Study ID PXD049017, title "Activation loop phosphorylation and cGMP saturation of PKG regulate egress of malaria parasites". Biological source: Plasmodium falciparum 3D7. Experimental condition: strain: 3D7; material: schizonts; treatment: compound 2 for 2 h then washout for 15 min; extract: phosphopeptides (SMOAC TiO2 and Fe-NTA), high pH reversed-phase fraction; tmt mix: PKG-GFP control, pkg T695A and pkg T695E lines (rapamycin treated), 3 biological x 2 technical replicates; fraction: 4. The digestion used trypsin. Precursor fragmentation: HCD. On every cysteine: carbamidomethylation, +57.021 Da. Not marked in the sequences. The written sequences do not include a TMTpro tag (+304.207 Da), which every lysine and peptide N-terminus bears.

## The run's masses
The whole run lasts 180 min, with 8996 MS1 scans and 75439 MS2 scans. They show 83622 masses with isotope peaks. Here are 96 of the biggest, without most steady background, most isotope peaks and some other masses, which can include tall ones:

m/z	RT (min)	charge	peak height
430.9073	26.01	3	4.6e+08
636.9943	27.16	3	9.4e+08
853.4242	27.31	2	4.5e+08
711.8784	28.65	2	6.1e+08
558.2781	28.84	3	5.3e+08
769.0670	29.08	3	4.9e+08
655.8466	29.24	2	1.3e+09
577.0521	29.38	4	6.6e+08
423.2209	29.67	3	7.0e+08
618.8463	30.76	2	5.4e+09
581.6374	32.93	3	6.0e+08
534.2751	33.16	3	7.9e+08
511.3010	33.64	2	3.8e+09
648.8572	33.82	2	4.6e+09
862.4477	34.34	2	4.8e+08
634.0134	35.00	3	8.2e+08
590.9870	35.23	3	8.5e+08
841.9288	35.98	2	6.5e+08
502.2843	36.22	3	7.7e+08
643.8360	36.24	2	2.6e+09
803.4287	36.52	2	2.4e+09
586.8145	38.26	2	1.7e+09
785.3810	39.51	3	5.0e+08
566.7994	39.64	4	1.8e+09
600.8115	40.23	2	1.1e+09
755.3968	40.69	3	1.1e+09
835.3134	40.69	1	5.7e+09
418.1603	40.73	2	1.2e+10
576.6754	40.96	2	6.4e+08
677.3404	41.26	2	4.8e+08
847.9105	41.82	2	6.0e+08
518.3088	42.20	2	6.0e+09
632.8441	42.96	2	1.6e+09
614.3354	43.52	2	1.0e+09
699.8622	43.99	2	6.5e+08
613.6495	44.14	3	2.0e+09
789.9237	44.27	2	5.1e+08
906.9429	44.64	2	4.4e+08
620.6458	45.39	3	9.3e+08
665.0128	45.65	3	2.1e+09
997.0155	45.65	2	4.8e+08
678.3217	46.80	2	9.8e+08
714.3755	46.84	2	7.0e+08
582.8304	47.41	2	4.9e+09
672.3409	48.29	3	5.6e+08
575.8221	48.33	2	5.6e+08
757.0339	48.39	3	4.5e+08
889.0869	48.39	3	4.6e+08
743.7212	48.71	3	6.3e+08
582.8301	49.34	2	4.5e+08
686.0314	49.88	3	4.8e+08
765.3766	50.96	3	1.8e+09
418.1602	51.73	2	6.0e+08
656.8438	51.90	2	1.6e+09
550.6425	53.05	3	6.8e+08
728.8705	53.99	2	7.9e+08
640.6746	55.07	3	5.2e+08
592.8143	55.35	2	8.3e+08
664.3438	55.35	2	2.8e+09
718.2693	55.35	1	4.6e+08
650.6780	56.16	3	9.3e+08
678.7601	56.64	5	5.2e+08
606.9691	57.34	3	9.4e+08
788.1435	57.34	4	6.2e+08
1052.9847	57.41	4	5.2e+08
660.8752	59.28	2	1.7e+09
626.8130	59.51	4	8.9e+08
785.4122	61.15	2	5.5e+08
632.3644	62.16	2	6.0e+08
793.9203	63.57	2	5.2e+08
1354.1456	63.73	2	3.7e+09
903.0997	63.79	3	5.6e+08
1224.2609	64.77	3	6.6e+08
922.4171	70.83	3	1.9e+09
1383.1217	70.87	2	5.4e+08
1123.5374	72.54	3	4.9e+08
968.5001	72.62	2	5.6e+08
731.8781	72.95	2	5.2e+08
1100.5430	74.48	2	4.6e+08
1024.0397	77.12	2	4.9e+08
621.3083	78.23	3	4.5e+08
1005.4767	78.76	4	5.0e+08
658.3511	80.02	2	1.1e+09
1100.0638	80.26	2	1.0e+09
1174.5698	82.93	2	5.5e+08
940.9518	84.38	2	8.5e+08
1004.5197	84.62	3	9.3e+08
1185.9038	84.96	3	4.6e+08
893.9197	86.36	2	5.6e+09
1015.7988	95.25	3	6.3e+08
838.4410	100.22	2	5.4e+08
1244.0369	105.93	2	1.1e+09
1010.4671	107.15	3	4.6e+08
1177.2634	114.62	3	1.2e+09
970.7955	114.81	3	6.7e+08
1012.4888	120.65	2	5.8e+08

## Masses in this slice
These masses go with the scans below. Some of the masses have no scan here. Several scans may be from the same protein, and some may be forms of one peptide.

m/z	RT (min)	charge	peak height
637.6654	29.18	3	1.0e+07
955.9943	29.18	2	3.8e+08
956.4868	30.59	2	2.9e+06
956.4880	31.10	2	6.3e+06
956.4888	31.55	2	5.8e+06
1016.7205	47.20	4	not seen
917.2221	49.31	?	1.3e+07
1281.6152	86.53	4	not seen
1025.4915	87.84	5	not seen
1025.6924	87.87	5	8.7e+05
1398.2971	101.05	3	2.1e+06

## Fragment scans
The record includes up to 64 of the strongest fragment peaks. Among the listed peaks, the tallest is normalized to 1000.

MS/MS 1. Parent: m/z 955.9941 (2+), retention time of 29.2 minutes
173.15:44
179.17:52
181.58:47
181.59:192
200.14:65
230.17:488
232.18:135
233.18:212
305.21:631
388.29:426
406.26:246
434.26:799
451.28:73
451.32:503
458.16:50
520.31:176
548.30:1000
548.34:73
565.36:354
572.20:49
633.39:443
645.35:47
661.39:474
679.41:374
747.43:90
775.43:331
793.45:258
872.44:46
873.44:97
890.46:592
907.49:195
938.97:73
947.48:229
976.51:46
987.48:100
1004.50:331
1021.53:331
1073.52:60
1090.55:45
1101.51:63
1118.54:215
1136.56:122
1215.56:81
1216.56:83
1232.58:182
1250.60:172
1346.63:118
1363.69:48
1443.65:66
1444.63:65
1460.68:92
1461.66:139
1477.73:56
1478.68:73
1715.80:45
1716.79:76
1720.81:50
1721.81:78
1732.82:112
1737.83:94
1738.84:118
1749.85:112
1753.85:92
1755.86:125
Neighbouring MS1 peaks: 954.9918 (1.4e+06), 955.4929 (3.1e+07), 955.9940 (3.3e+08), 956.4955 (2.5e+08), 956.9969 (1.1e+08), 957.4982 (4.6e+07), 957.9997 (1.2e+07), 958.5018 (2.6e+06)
Annotated peaks:
m/z 451.32: y1
m/z 565.36: y2
m/z 679.41: y3
m/z 793.45: y4
m/z 907.49: y5
m/z 1021.53: y6
m/z 1136.56: y7
m/z 1250.60: y8
m/z 1363.69: y9
m/z 1477.73: y10
m/z 434.26: b1
m/z 548.30: b2
m/z 661.39: b3
m/z 775.43: b4
m/z 890.46: b5
m/z 1004.50: b6
m/z 1118.54: b7
m/z 1232.58: b8
m/z 1346.63: b9
m/z 1460.68: b10
m/z 548.34: y2-17
m/z 872.44: b5-18
m/z 873.44: b5-17
m/z 987.48: b6-17
m/z 1101.51: b7-17
m/z 1215.56: b8-17
m/z 1443.65: b10-17
m/z 406.26: a1
m/z 520.31: a2
m/z 633.39: a3
m/z 747.43: a4
m/z 976.51: a6
m/z 1090.55: a7
m/z 947.48: precursor-17^2+
m/z 458.16: internal-NDNN
m/z 305.21: cleaved tag
m/z 1216.56: b8-17 13C
Assignment: ENINDNNNNNK 0.99
From: glutamine--tRNA ligase (PF3D7_1331700, Q8IE10)

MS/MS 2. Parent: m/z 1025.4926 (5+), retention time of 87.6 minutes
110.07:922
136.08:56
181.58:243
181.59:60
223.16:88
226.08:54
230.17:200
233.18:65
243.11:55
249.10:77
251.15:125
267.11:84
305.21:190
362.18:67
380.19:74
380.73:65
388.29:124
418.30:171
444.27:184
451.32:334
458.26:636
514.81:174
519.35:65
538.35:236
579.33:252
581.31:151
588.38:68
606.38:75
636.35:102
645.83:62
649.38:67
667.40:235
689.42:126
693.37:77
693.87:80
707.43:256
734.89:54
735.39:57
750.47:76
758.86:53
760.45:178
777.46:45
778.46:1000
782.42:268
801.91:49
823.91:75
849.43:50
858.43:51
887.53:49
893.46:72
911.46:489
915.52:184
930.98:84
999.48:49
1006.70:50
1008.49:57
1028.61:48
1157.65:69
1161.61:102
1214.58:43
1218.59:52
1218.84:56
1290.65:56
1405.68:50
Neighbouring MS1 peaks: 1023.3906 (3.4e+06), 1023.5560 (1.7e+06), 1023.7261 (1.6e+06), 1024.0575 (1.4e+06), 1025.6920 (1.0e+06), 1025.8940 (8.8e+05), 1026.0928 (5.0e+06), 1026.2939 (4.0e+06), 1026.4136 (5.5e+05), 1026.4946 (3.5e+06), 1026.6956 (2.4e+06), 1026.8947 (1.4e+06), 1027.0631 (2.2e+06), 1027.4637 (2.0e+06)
Annotated peaks:
m/z 451.32: y1
m/z 538.35: y2
m/z 667.40: y3
m/z 782.42: y4
m/z 911.46: y5
m/z 1161.61: y7
m/z 581.31: y7^2+
m/z 1290.65: y8
m/z 645.83: y8^2+
m/z 1405.68: y9
m/z 823.91: y11^2+
m/z 930.98: y13^2+
m/z 418.30: b1
m/z 519.35: b2
m/z 606.38: b3
m/z 707.43: b4
m/z 778.46: b5
m/z 915.52: b6
m/z 458.26: b6^2+
m/z 1028.61: b7
m/z 514.81: b7^2+
m/z 1157.65: b8
m/z 579.33: b8^2+
m/z 636.35: b9^2+
m/z 693.37: b10^2+
m/z 649.38: y3-18
m/z 893.46: y5-18
m/z 758.86: y10-17^2+
m/z 689.42: b4-18
m/z 760.45: b5-18
m/z 734.89: b11-98^2+
m/z 750.47: a5
m/z 887.53: a6
m/z 223.16: internal-HL-28
m/z 243.11: internal-NQ
m/z 249.10: internal-EH-18
m/z 251.15: internal-HL
m/z 267.11: internal-EH
m/z 362.18: internal-HLE-18
m/z 380.19: internal-HLE
m/z 110.07: immonium H
m/z 136.08: immonium Y
m/z 305.21: cleaved tag
m/z 693.87: b10^2+ 13C
m/z 735.39: b11-98^2+ 13C
Assignment: ITSTAHLENNT(ph)NNQGNGKDEYASDTLLQDEHLEDESK 0.70 or ITSTAHLENNTNNQGNGKDEYAS(ph)DTLLQDEHLEDESK 0.20 or ITSTAHLENNTNNQGNGKDEY(ph)ASDTLLQDEHLEDESK 0.05
The site of the modification is ambiguous.
From: glutamine--tRNA ligase (PF3D7_1331700, Q8IE10)

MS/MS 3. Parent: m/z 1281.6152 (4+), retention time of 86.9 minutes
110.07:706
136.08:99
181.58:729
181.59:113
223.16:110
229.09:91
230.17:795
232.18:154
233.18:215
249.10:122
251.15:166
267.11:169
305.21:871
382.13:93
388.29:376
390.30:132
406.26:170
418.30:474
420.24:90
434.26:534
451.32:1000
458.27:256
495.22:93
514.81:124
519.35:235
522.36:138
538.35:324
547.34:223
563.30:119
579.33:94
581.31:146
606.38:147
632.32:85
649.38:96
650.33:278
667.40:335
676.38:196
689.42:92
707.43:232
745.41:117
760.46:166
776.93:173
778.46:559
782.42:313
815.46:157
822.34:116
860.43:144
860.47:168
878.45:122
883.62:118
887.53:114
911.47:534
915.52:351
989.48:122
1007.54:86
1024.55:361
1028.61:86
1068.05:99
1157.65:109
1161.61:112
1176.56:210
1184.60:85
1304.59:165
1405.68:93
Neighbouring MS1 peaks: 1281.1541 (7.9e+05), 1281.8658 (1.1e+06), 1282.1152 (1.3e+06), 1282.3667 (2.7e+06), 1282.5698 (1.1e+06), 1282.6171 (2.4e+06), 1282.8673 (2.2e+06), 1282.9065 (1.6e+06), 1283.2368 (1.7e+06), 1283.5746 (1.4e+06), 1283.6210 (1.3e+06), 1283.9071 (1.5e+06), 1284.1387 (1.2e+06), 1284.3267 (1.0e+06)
Annotated peaks:
m/z 451.32: y1
m/z 538.35: y2
m/z 667.40: y3
m/z 782.42: y4
m/z 911.47: y5
m/z 1024.55: y6
m/z 1161.61: y7
m/z 581.31: y7^2+
m/z 1405.68: y9
m/z 418.30: b1
m/z 519.35: b2
m/z 606.38: b3
m/z 707.43: b4
m/z 778.46: b5
m/z 915.52: b6
m/z 458.27: b6^2+
m/z 1028.61: b7
m/z 514.81: b7^2+
m/z 1157.65: b8
m/z 579.33: b8^2+
m/z 649.38: y3-18
m/z 689.42: b4-18
m/z 760.46: b5-18
m/z 390.30: a1
m/z 887.53: a6
m/z 223.16: internal-HL-28
m/z 229.09: internal-NN
m/z 249.10: internal-EH-18
m/z 251.15: internal-HL
m/z 267.11: internal-EH
m/z 382.13: internal-DEH
m/z 495.22: internal-DEHL
m/z 110.07: immonium H
m/z 136.08: immonium Y
m/z 305.21: cleaved tag
Assignment: ITSTAHLENNTNNQGNGKDEYAS(ph)DTLLQDEHLEDESK 0.40 or ITSTAHLENNT(ph)NNQGNGKDEYASDTLLQDEHLEDESK 0.30 or ITSTAHLENNTNNQGNGKDEYASDT(ph)LLQDEHLEDESK 0.20
The site of the modification is ambiguous.
From: glutamine--tRNA ligase (PF3D7_1331700, Q8IE10)

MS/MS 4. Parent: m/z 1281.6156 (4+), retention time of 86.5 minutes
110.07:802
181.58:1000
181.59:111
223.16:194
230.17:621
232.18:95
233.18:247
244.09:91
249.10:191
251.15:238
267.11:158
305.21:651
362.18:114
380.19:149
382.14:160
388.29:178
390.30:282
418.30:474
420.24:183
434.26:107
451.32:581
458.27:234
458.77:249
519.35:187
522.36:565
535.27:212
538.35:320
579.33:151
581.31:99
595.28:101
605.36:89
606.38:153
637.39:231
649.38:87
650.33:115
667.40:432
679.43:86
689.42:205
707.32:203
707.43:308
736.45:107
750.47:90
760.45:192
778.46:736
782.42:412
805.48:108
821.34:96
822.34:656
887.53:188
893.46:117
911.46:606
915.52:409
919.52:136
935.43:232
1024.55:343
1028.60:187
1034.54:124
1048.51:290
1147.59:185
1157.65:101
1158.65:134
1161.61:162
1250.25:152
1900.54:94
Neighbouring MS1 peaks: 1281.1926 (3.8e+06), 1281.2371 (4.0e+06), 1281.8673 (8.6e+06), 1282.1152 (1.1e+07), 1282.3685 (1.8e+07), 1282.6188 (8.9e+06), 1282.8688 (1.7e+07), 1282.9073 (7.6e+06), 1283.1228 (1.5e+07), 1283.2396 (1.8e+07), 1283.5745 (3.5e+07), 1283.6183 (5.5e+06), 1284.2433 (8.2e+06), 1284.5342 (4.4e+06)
Annotated peaks:
m/z 451.32: y1
m/z 538.35: y2
m/z 667.40: y3
m/z 782.42: y4
m/z 911.46: y5
m/z 1024.55: y6
m/z 1161.61: y7
m/z 581.31: y7^2+
m/z 418.30: b1
m/z 519.35: b2
m/z 606.38: b3
m/z 707.43: b4
m/z 778.46: b5
m/z 915.52: b6
m/z 458.27: b6^2+
m/z 1028.60: b7
m/z 1157.65: b8
m/z 579.33: b8^2+
m/z 649.38: y3-18
m/z 893.46: y5-18
m/z 689.42: b4-18
m/z 760.45: b5-18
m/z 390.30: a1
m/z 679.43: a4
m/z 750.47: a5
m/z 887.53: a6
m/z 223.16: internal-HL-28
m/z 244.09: internal-EN
m/z 249.10: internal-EH-18
m/z 251.15: internal-HL
m/z 267.11: internal-EH
m/z 362.18: internal-HLE-18
m/z 380.19: internal-HLE
m/z 382.14: internal-DEH
m/z 605.36: internal-GKD
m/z 110.07: immonium H
m/z 305.21: cleaved tag
m/z 458.77: b6^2+ 13C
m/z 1158.65: b8 13C
Assignment: ITSTAHLENNTNNQGNGKDEYAS(ph)DTLLQDEHLEDESK 0.40 or ITSTAHLENNT(ph)NNQGNGKDEYASDTLLQDEHLEDESK 0.30 or ITSTAHLENNTNNQGNGKDEYASDT(ph)LLQDEHLEDESK 0.20
The site of the modification is ambiguous.
From: glutamine--tRNA ligase (PF3D7_1331700, Q8IE10)

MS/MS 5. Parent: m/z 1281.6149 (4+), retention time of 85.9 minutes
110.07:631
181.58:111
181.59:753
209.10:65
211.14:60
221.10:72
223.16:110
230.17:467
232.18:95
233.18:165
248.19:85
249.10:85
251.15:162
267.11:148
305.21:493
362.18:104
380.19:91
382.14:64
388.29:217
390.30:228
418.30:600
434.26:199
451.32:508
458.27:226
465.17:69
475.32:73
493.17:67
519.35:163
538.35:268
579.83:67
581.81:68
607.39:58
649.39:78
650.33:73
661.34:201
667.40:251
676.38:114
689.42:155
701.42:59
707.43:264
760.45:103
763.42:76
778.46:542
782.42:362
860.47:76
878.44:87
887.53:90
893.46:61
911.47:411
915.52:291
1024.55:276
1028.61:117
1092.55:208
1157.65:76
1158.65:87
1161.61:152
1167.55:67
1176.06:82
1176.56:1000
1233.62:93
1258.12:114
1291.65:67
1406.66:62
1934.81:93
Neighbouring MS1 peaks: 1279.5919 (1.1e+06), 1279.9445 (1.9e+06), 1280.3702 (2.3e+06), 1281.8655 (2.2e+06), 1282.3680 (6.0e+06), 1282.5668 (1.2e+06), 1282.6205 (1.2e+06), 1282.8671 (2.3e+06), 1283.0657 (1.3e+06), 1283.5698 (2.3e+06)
Annotated peaks:
m/z 451.32: y1
m/z 538.35: y2
m/z 667.40: y3
m/z 782.42: y4
m/z 911.47: y5
m/z 1024.55: y6
m/z 1161.61: y7
m/z 418.30: b1
m/z 519.35: b2
m/z 707.43: b4
m/z 778.46: b5
m/z 915.52: b6
m/z 458.27: b6^2+
m/z 1028.61: b7
m/z 1157.65: b8
m/z 649.39: y3-18
m/z 893.46: y5-18
m/z 689.42: b4-18
m/z 760.45: b5-18
m/z 390.30: a1
m/z 887.53: a6
m/z 209.10: internal-AH
m/z 223.16: internal-HL-28
m/z 249.10: internal-EH-18
m/z 251.15: internal-HL
m/z 267.11: internal-EH
m/z 362.18: internal-HLE-18
m/z 380.19: internal-HLE
m/z 382.14: internal-DEH
m/z 110.07: immonium H
m/z 305.21: cleaved tag
m/z 1158.65: b8 13C
Assignment: ITSTAHLENNTNNQGNGKDEYAS(ph)DTLLQDEHLEDESK 0.40 or ITSTAHLENNT(ph)NNQGNGKDEYASDTLLQDEHLEDESK 0.30 or ITSTAHLENNTNNQGNGKDEYASDT(ph)LLQDEHLEDESK 0.20
The site of the modification is ambiguous.
From: glutamine--tRNA ligase (PF3D7_1331700, Q8IE10)

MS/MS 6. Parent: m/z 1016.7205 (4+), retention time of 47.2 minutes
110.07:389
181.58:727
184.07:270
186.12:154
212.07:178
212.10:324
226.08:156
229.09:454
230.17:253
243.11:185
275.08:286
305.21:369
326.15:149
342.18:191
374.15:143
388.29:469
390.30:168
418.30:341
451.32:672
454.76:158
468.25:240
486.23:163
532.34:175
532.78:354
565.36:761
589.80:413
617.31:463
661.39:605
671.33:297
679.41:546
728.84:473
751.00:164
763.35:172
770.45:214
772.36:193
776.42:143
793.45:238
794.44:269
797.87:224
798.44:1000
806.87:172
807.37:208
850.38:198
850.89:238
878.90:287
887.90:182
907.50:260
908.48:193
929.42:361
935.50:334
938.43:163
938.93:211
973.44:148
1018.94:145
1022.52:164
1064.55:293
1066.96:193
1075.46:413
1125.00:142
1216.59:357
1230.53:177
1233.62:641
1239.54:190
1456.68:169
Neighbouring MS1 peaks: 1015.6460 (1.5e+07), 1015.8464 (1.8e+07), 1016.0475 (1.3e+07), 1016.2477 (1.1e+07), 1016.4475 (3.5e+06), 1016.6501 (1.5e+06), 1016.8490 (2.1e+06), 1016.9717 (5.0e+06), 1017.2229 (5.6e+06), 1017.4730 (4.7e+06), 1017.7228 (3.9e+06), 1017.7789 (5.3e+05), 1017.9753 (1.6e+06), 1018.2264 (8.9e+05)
Annotated peaks:
m/z 451.32: y1
m/z 565.36: y2
m/z 679.41: y3
m/z 793.45: y4
m/z 907.50: y5
m/z 418.30: b1
m/z 532.34: b2
m/z 661.39: b3
m/z 798.44: b4
m/z 935.50: b5
m/z 468.25: b5^2+
m/z 1064.55: b6
m/z 532.78: b6^2+
m/z 589.80: b7^2+
m/z 671.33: b8^2+
m/z 1456.68: b9
m/z 728.84: b9^2+
m/z 486.23: b9^3+
m/z 772.36: b10^2+
m/z 887.90: b13^2+
m/z 938.43: b14^2+
m/z 1075.46: b16^2+
m/z 1125.00: b17^2+
m/z 776.42: y4-17
m/z 763.35: b10-18^2+
m/z 806.87: b11-18^2+
m/z 850.38: b12-18^2+
m/z 850.89: b12-17^2+
m/z 878.90: b13-18^2+
m/z 929.42: b14-18^2+
m/z 1066.96: b16-17^2+
m/z 1230.53: b19-17^2+
m/z 390.30: a1
m/z 770.45: a4
m/z 212.10: internal-PN
m/z 229.09: internal-NN
m/z 243.11: internal-NQ
m/z 275.08: internal-CN
m/z 326.15: internal-PNN
m/z 342.18: internal-NNI
m/z 374.15: internal-CNV
m/z 110.07: immonium H
m/z 305.21: cleaved tag
m/z 807.37: b11-18^2+ 13C
m/z 938.93: b14^2+ 13C
Assignment: LNEHHENYDSSSGTCNVNNINQPNNNNNNK 0.90
From: glutamine--tRNA ligase (PF3D7_1331700, Q8IE10)

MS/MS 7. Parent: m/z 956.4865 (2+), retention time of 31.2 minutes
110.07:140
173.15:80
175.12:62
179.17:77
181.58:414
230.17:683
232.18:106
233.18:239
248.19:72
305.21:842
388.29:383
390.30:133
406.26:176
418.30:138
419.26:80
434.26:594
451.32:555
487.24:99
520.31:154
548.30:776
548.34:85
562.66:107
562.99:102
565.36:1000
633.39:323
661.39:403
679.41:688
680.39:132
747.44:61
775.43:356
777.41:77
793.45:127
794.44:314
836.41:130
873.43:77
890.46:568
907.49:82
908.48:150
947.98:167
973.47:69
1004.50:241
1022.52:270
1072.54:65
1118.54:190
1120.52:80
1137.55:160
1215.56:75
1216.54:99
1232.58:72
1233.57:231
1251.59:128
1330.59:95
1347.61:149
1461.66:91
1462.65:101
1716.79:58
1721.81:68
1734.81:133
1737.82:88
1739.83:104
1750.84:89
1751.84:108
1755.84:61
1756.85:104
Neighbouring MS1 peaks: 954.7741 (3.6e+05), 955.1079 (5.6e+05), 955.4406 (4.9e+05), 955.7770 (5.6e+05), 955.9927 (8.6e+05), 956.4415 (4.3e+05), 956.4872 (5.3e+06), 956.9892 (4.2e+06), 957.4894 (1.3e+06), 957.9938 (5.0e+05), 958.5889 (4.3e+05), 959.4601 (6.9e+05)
Relative to scan 1, this peptide measures about 0.98 Da heavier. The peaks in common include scan 1's b3, b4, b5, b6, b7, y1, y2 and y3. Moved by the same mass: scan 1's b8 to 1233.57, b9 to 1347.61, b10 to 1461.66, y4 to 794.44, y5 to 908.48.
Annotated peaks:
m/z 451.32: y1
m/z 565.36: y2
m/z 679.41: y3
m/z 794.44: y4
m/z 908.48: y5
m/z 1022.52: y6
m/z 1137.55: y7
m/z 1251.59: y8
m/z 434.26: b1
m/z 548.30: b2
m/z 661.39: b3
m/z 775.43: b4
m/z 890.46: b5
m/z 1004.50: b6
m/z 1118.54: b7
m/z 1233.57: b8
m/z 1347.61: b9
m/z 1461.66: b10
m/z 548.34: y2-17
m/z 777.41: y4-17
m/z 1120.52: y7-17
m/z 873.43: b5-17
m/z 1215.56: b8-18
m/z 1216.54: b8-17
m/z 1330.59: b9-17
m/z 406.26: a1
m/z 520.31: a2
m/z 633.39: a3
m/z 747.44: a4
m/z 947.98: precursor-17^2+
m/z 305.21: cleaved tag
Assignment: ENINDNNN(deam)NNK 0.50 or ENINDNNNN(deam)NK 0.45
The site of the modification is ambiguous.
From: glutamine--tRNA ligase (PF3D7_1331700, Q8IE10)

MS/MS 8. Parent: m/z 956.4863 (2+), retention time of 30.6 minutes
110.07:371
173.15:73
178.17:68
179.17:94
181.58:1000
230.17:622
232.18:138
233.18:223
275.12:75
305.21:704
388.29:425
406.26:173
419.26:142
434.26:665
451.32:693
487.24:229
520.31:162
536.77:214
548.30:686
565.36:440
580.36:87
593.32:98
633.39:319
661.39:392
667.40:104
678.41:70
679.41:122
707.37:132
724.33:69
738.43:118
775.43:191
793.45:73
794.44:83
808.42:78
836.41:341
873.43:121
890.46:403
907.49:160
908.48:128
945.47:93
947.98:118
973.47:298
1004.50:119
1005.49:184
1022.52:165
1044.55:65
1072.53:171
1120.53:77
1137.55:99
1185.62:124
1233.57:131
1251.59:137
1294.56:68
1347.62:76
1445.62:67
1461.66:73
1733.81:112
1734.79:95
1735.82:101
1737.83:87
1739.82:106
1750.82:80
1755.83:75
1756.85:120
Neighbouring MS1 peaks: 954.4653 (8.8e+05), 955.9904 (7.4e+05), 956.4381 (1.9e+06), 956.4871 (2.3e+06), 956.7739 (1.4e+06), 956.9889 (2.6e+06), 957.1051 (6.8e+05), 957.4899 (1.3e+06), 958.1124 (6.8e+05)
Relative to scan 1, the neutral mass is about 0.98 Da heavier. The peaks in common include scan 1's b2, b3, b4, b5, b6, y1, y2 and y3. Moved by the same mass: scan 1's b8 to 1233.57, b9 to 1347.62, b10 to 1461.66, y4 to 794.44, y5 to 908.48.
Annotated peaks:
m/z 451.32: y1
m/z 565.36: y2
m/z 679.41: y3
m/z 794.44: y4
m/z 908.48: y5
m/z 1022.52: y6
m/z 1137.55: y7
m/z 1251.59: y8
m/z 434.26: b1
m/z 548.30: b2
m/z 661.39: b3
m/z 775.43: b4
m/z 890.46: b5
m/z 1004.50: b6
m/z 1233.57: b8
m/z 1347.62: b9
m/z 1461.66: b10
m/z 1005.49: y6-17
m/z 1120.53: y7-17
m/z 873.43: b5-17
m/z 406.26: a1
m/z 520.31: a2
m/z 633.39: a3
m/z 947.98: precursor-17^2+
m/z 305.21: cleaved tag
Assignment: ENINDNNN(deam)NNK 0.80 or ENINDNN(deam)NNNK 0.10 or ENINDN(deam)NNNNK 0.05
The site of the modification is ambiguous.
From: glutamine--tRNA ligase (PF3D7_1331700, Q8IE10)

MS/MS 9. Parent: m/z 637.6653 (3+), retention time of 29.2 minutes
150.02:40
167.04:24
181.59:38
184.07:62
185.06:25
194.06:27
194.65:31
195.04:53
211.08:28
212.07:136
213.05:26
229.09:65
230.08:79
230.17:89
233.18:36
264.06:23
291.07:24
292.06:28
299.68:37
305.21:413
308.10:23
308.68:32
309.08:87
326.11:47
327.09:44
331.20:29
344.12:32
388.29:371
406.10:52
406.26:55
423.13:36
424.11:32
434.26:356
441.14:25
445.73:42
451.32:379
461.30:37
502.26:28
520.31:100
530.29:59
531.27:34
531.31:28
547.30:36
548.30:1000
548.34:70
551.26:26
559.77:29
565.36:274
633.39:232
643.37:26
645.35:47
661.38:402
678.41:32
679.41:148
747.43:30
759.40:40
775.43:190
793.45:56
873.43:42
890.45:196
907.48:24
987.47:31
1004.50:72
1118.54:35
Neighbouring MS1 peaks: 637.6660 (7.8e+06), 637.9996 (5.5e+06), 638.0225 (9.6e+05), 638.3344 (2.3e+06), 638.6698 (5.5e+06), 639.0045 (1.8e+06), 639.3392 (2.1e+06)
Same neutral mass as scan 1, in a different charge state and at about the same time. Recurring here: that scan's b5, b6, b7, y1, y2, y3, y4 and y5.
Annotated peaks:
m/z 451.32: y1
m/z 565.36: y2
m/z 679.41: y3
m/z 793.45: y4
m/z 907.48: y5
m/z 434.26: b1
m/z 548.30: b2
m/z 661.38: b3
m/z 775.43: b4
m/z 890.45: b5
m/z 1004.50: b6
m/z 1118.54: b7
m/z 548.34: y2-17
m/z 559.77: y7-18^2+
m/z 530.29: b2-18
m/z 531.27: b2-17
m/z 643.37: b3-18
m/z 873.43: b5-17
m/z 987.47: b6-17
m/z 406.26: a1
m/z 520.31: a2
m/z 633.39: a3
m/z 747.43: a4
m/z 229.09: internal-NN
m/z 230.08: internal-ND
m/z 344.12: internal-NDN
m/z 305.21: cleaved tag
Assignment: ENINDNNNNNK 0.99
From: glutamine--tRNA ligase (PF3D7_1331700, Q8IE10)

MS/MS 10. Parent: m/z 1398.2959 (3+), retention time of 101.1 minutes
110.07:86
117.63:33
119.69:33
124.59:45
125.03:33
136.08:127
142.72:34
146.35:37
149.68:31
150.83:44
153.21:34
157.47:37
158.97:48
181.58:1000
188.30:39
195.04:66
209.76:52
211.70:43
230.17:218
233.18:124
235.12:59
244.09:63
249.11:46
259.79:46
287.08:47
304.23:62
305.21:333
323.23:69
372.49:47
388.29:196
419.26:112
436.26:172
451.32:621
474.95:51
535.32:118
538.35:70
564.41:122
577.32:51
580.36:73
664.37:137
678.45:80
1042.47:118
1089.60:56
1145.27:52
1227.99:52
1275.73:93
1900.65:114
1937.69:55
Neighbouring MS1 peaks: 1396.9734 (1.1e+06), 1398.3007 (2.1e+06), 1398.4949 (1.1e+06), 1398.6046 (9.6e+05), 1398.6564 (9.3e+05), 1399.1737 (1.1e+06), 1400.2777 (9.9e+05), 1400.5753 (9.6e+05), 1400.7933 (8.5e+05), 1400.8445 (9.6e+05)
Annotated peaks: no assignments
Assignment: unknown

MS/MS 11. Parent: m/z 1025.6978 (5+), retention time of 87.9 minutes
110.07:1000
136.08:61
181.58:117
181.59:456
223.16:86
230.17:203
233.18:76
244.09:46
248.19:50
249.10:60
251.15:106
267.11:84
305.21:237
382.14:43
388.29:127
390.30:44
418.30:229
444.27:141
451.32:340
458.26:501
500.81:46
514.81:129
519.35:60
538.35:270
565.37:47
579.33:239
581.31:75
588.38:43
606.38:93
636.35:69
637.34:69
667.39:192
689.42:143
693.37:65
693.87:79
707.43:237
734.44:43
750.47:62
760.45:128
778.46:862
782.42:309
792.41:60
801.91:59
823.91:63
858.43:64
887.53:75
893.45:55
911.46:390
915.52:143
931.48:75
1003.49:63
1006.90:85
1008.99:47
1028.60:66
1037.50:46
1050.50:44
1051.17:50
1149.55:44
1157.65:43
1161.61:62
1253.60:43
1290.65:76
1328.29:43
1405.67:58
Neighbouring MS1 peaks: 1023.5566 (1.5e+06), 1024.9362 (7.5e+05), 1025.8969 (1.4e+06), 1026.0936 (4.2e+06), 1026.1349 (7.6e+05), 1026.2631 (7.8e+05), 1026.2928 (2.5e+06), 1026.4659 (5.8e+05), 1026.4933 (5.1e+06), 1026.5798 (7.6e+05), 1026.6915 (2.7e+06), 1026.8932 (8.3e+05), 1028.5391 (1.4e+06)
Annotated peaks:
m/z 451.32: y1
m/z 538.35: y2
m/z 667.39: y3
m/z 782.42: y4
m/z 911.46: y5
m/z 1161.61: y7
m/z 581.31: y7^2+
m/z 1290.65: y8
m/z 1405.67: y9
m/z 823.91: y11^2+
m/z 1037.50: y21^3+
m/z 418.30: b1
m/z 519.35: b2
m/z 606.38: b3
m/z 707.43: b4
m/z 778.46: b5
m/z 915.52: b6
m/z 458.26: b6^2+
m/z 1028.60: b7
m/z 514.81: b7^2+
m/z 1157.65: b8
m/z 579.33: b8^2+
m/z 636.35: b9^2+
m/z 693.37: b10^2+
m/z 893.45: y5-18
m/z 689.42: b4-18
m/z 760.45: b5-18
m/z 792.41: b12-17^2+
m/z 390.30: a1
m/z 750.47: a5
m/z 887.53: a6
m/z 223.16: internal-HL-28
m/z 244.09: internal-EN
m/z 249.10: internal-EH-18
m/z 251.15: internal-HL
m/z 267.11: internal-EH
m/z 382.14: internal-DEH
m/z 110.07: immonium H
m/z 136.08: immonium Y
m/z 305.21: cleaved tag
m/z 693.87: b10^2+ 13C
Assignment: ITSTAHLENNTNNQGNGKDEYAS(ph)DTLLQDEHLEDESK isolated at M+1 0.40 or ITSTAHLENNTNNQGNGKDEYASDT(ph)LLQDEHLEDESK isolated at M+1 0.15 or ITSTAHLENNT(ph)NNQGNGKDEYASDTLLQDEHLEDESK isolated at M+1 0.15 or ITSTAHLENNTNNQGNGKDEY(ph)ASDTLLQDEHLEDESK isolated at M+1 0.10
The site of the modification is ambiguous.
From: glutamine--tRNA ligase (PF3D7_1331700, Q8IE10)

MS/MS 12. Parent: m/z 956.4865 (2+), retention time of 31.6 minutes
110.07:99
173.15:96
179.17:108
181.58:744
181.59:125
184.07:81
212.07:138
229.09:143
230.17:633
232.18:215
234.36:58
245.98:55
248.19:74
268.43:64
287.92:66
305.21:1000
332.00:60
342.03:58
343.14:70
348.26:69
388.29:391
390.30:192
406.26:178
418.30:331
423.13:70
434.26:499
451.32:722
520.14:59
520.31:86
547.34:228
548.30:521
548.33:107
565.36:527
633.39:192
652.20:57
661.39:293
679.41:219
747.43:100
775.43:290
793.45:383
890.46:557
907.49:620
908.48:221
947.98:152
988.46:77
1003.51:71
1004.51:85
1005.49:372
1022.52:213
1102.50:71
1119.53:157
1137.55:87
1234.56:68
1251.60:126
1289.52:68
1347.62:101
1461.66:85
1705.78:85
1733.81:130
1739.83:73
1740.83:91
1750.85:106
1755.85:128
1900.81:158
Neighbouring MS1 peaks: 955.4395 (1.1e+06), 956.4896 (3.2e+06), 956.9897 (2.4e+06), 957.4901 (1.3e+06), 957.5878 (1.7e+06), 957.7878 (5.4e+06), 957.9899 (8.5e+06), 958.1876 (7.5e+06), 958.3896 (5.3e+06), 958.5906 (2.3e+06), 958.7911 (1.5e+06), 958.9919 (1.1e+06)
Against scan 9, this peptide measures about 0.98 Da heavier. Shared peaks include that scan's b3, b4, b5, y1, y2, y3, y4 and y5. Shifted by that mass: scan 9's b6 to 1005.49, b7 to 1119.53.
Annotated peaks:
m/z 451.32: y1
m/z 565.36: y2
m/z 679.41: y3
m/z 793.45: y4
m/z 907.49: y5
m/z 1022.52: y6
m/z 1137.55: y7
m/z 1251.60: y8
m/z 434.26: b1
m/z 548.30: b2
m/z 661.39: b3
m/z 775.43: b4
m/z 890.46: b5
m/z 1005.49: b6
m/z 1119.53: b7
m/z 1347.62: b9
m/z 1461.66: b10
m/z 548.33: y2-17
m/z 1234.56: y8-17
m/z 988.46: b6-17
m/z 1102.50: b7-17
m/z 406.26: a1
m/z 520.31: a2
m/z 633.39: a3
m/z 747.43: a4
m/z 947.98: precursor-17^2+
m/z 229.09: internal-NN
m/z 343.14: internal-NNN
m/z 305.21: cleaved tag
Assignment: ENINDN(deam)NNNNK 0.90 or ENINDNN(deam)NNNK 0.10
The site of the modification is ambiguous.
From: glutamine--tRNA ligase (PF3D7_1331700, Q8IE10)

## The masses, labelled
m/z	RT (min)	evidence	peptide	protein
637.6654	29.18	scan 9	ENINDNNNNNK	glutamine--tRNA ligase (Q8IE10)
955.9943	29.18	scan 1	ENINDNNNNNK	glutamine--tRNA ligase (Q8IE10)
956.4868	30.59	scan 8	ENINDNNN(deam)NNK (site uncertain)	glutamine--tRNA ligase (Q8IE10)
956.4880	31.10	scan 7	ENINDNNN(deam)NNK (site uncertain)	glutamine--tRNA ligase (Q8IE10)
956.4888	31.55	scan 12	ENINDN(deam)NNNNK (site uncertain)	glutamine--tRNA ligase (Q8IE10)
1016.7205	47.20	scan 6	LNEHHENYDSSSGTCNVNNINQPNNNNNNK	glutamine--tRNA ligase (Q8IE10)
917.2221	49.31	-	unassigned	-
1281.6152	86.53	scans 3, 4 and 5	ITSTAHLENNTNNQGNGKDEYAS(ph)DTLLQDEHLEDESK (site uncertain)	glutamine--tRNA ligase (Q8IE10)
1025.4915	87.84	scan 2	ITSTAHLENNT(ph)NNQGNGKDEYASDTLLQDEHLEDESK (site uncertain)	glutamine--tRNA ligase (Q8IE10)
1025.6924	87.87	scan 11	ITSTAHLENNTNNQGNGKDEYAS(ph)DTLLQDEHLEDESK isolated at M+1 (site uncertain)	glutamine--tRNA ligase (Q8IE10)
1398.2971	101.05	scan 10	unassigned	-

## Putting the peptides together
- Scans 1, 2, 3, 4, 5, 6, 7, 8, 9, 11 and 12: 3 peptides of glutamine--tRNA ligase (PF3D7_1331700, Q8IE10). These scans cover residues 67-107 and 774-810 of its 918 residues.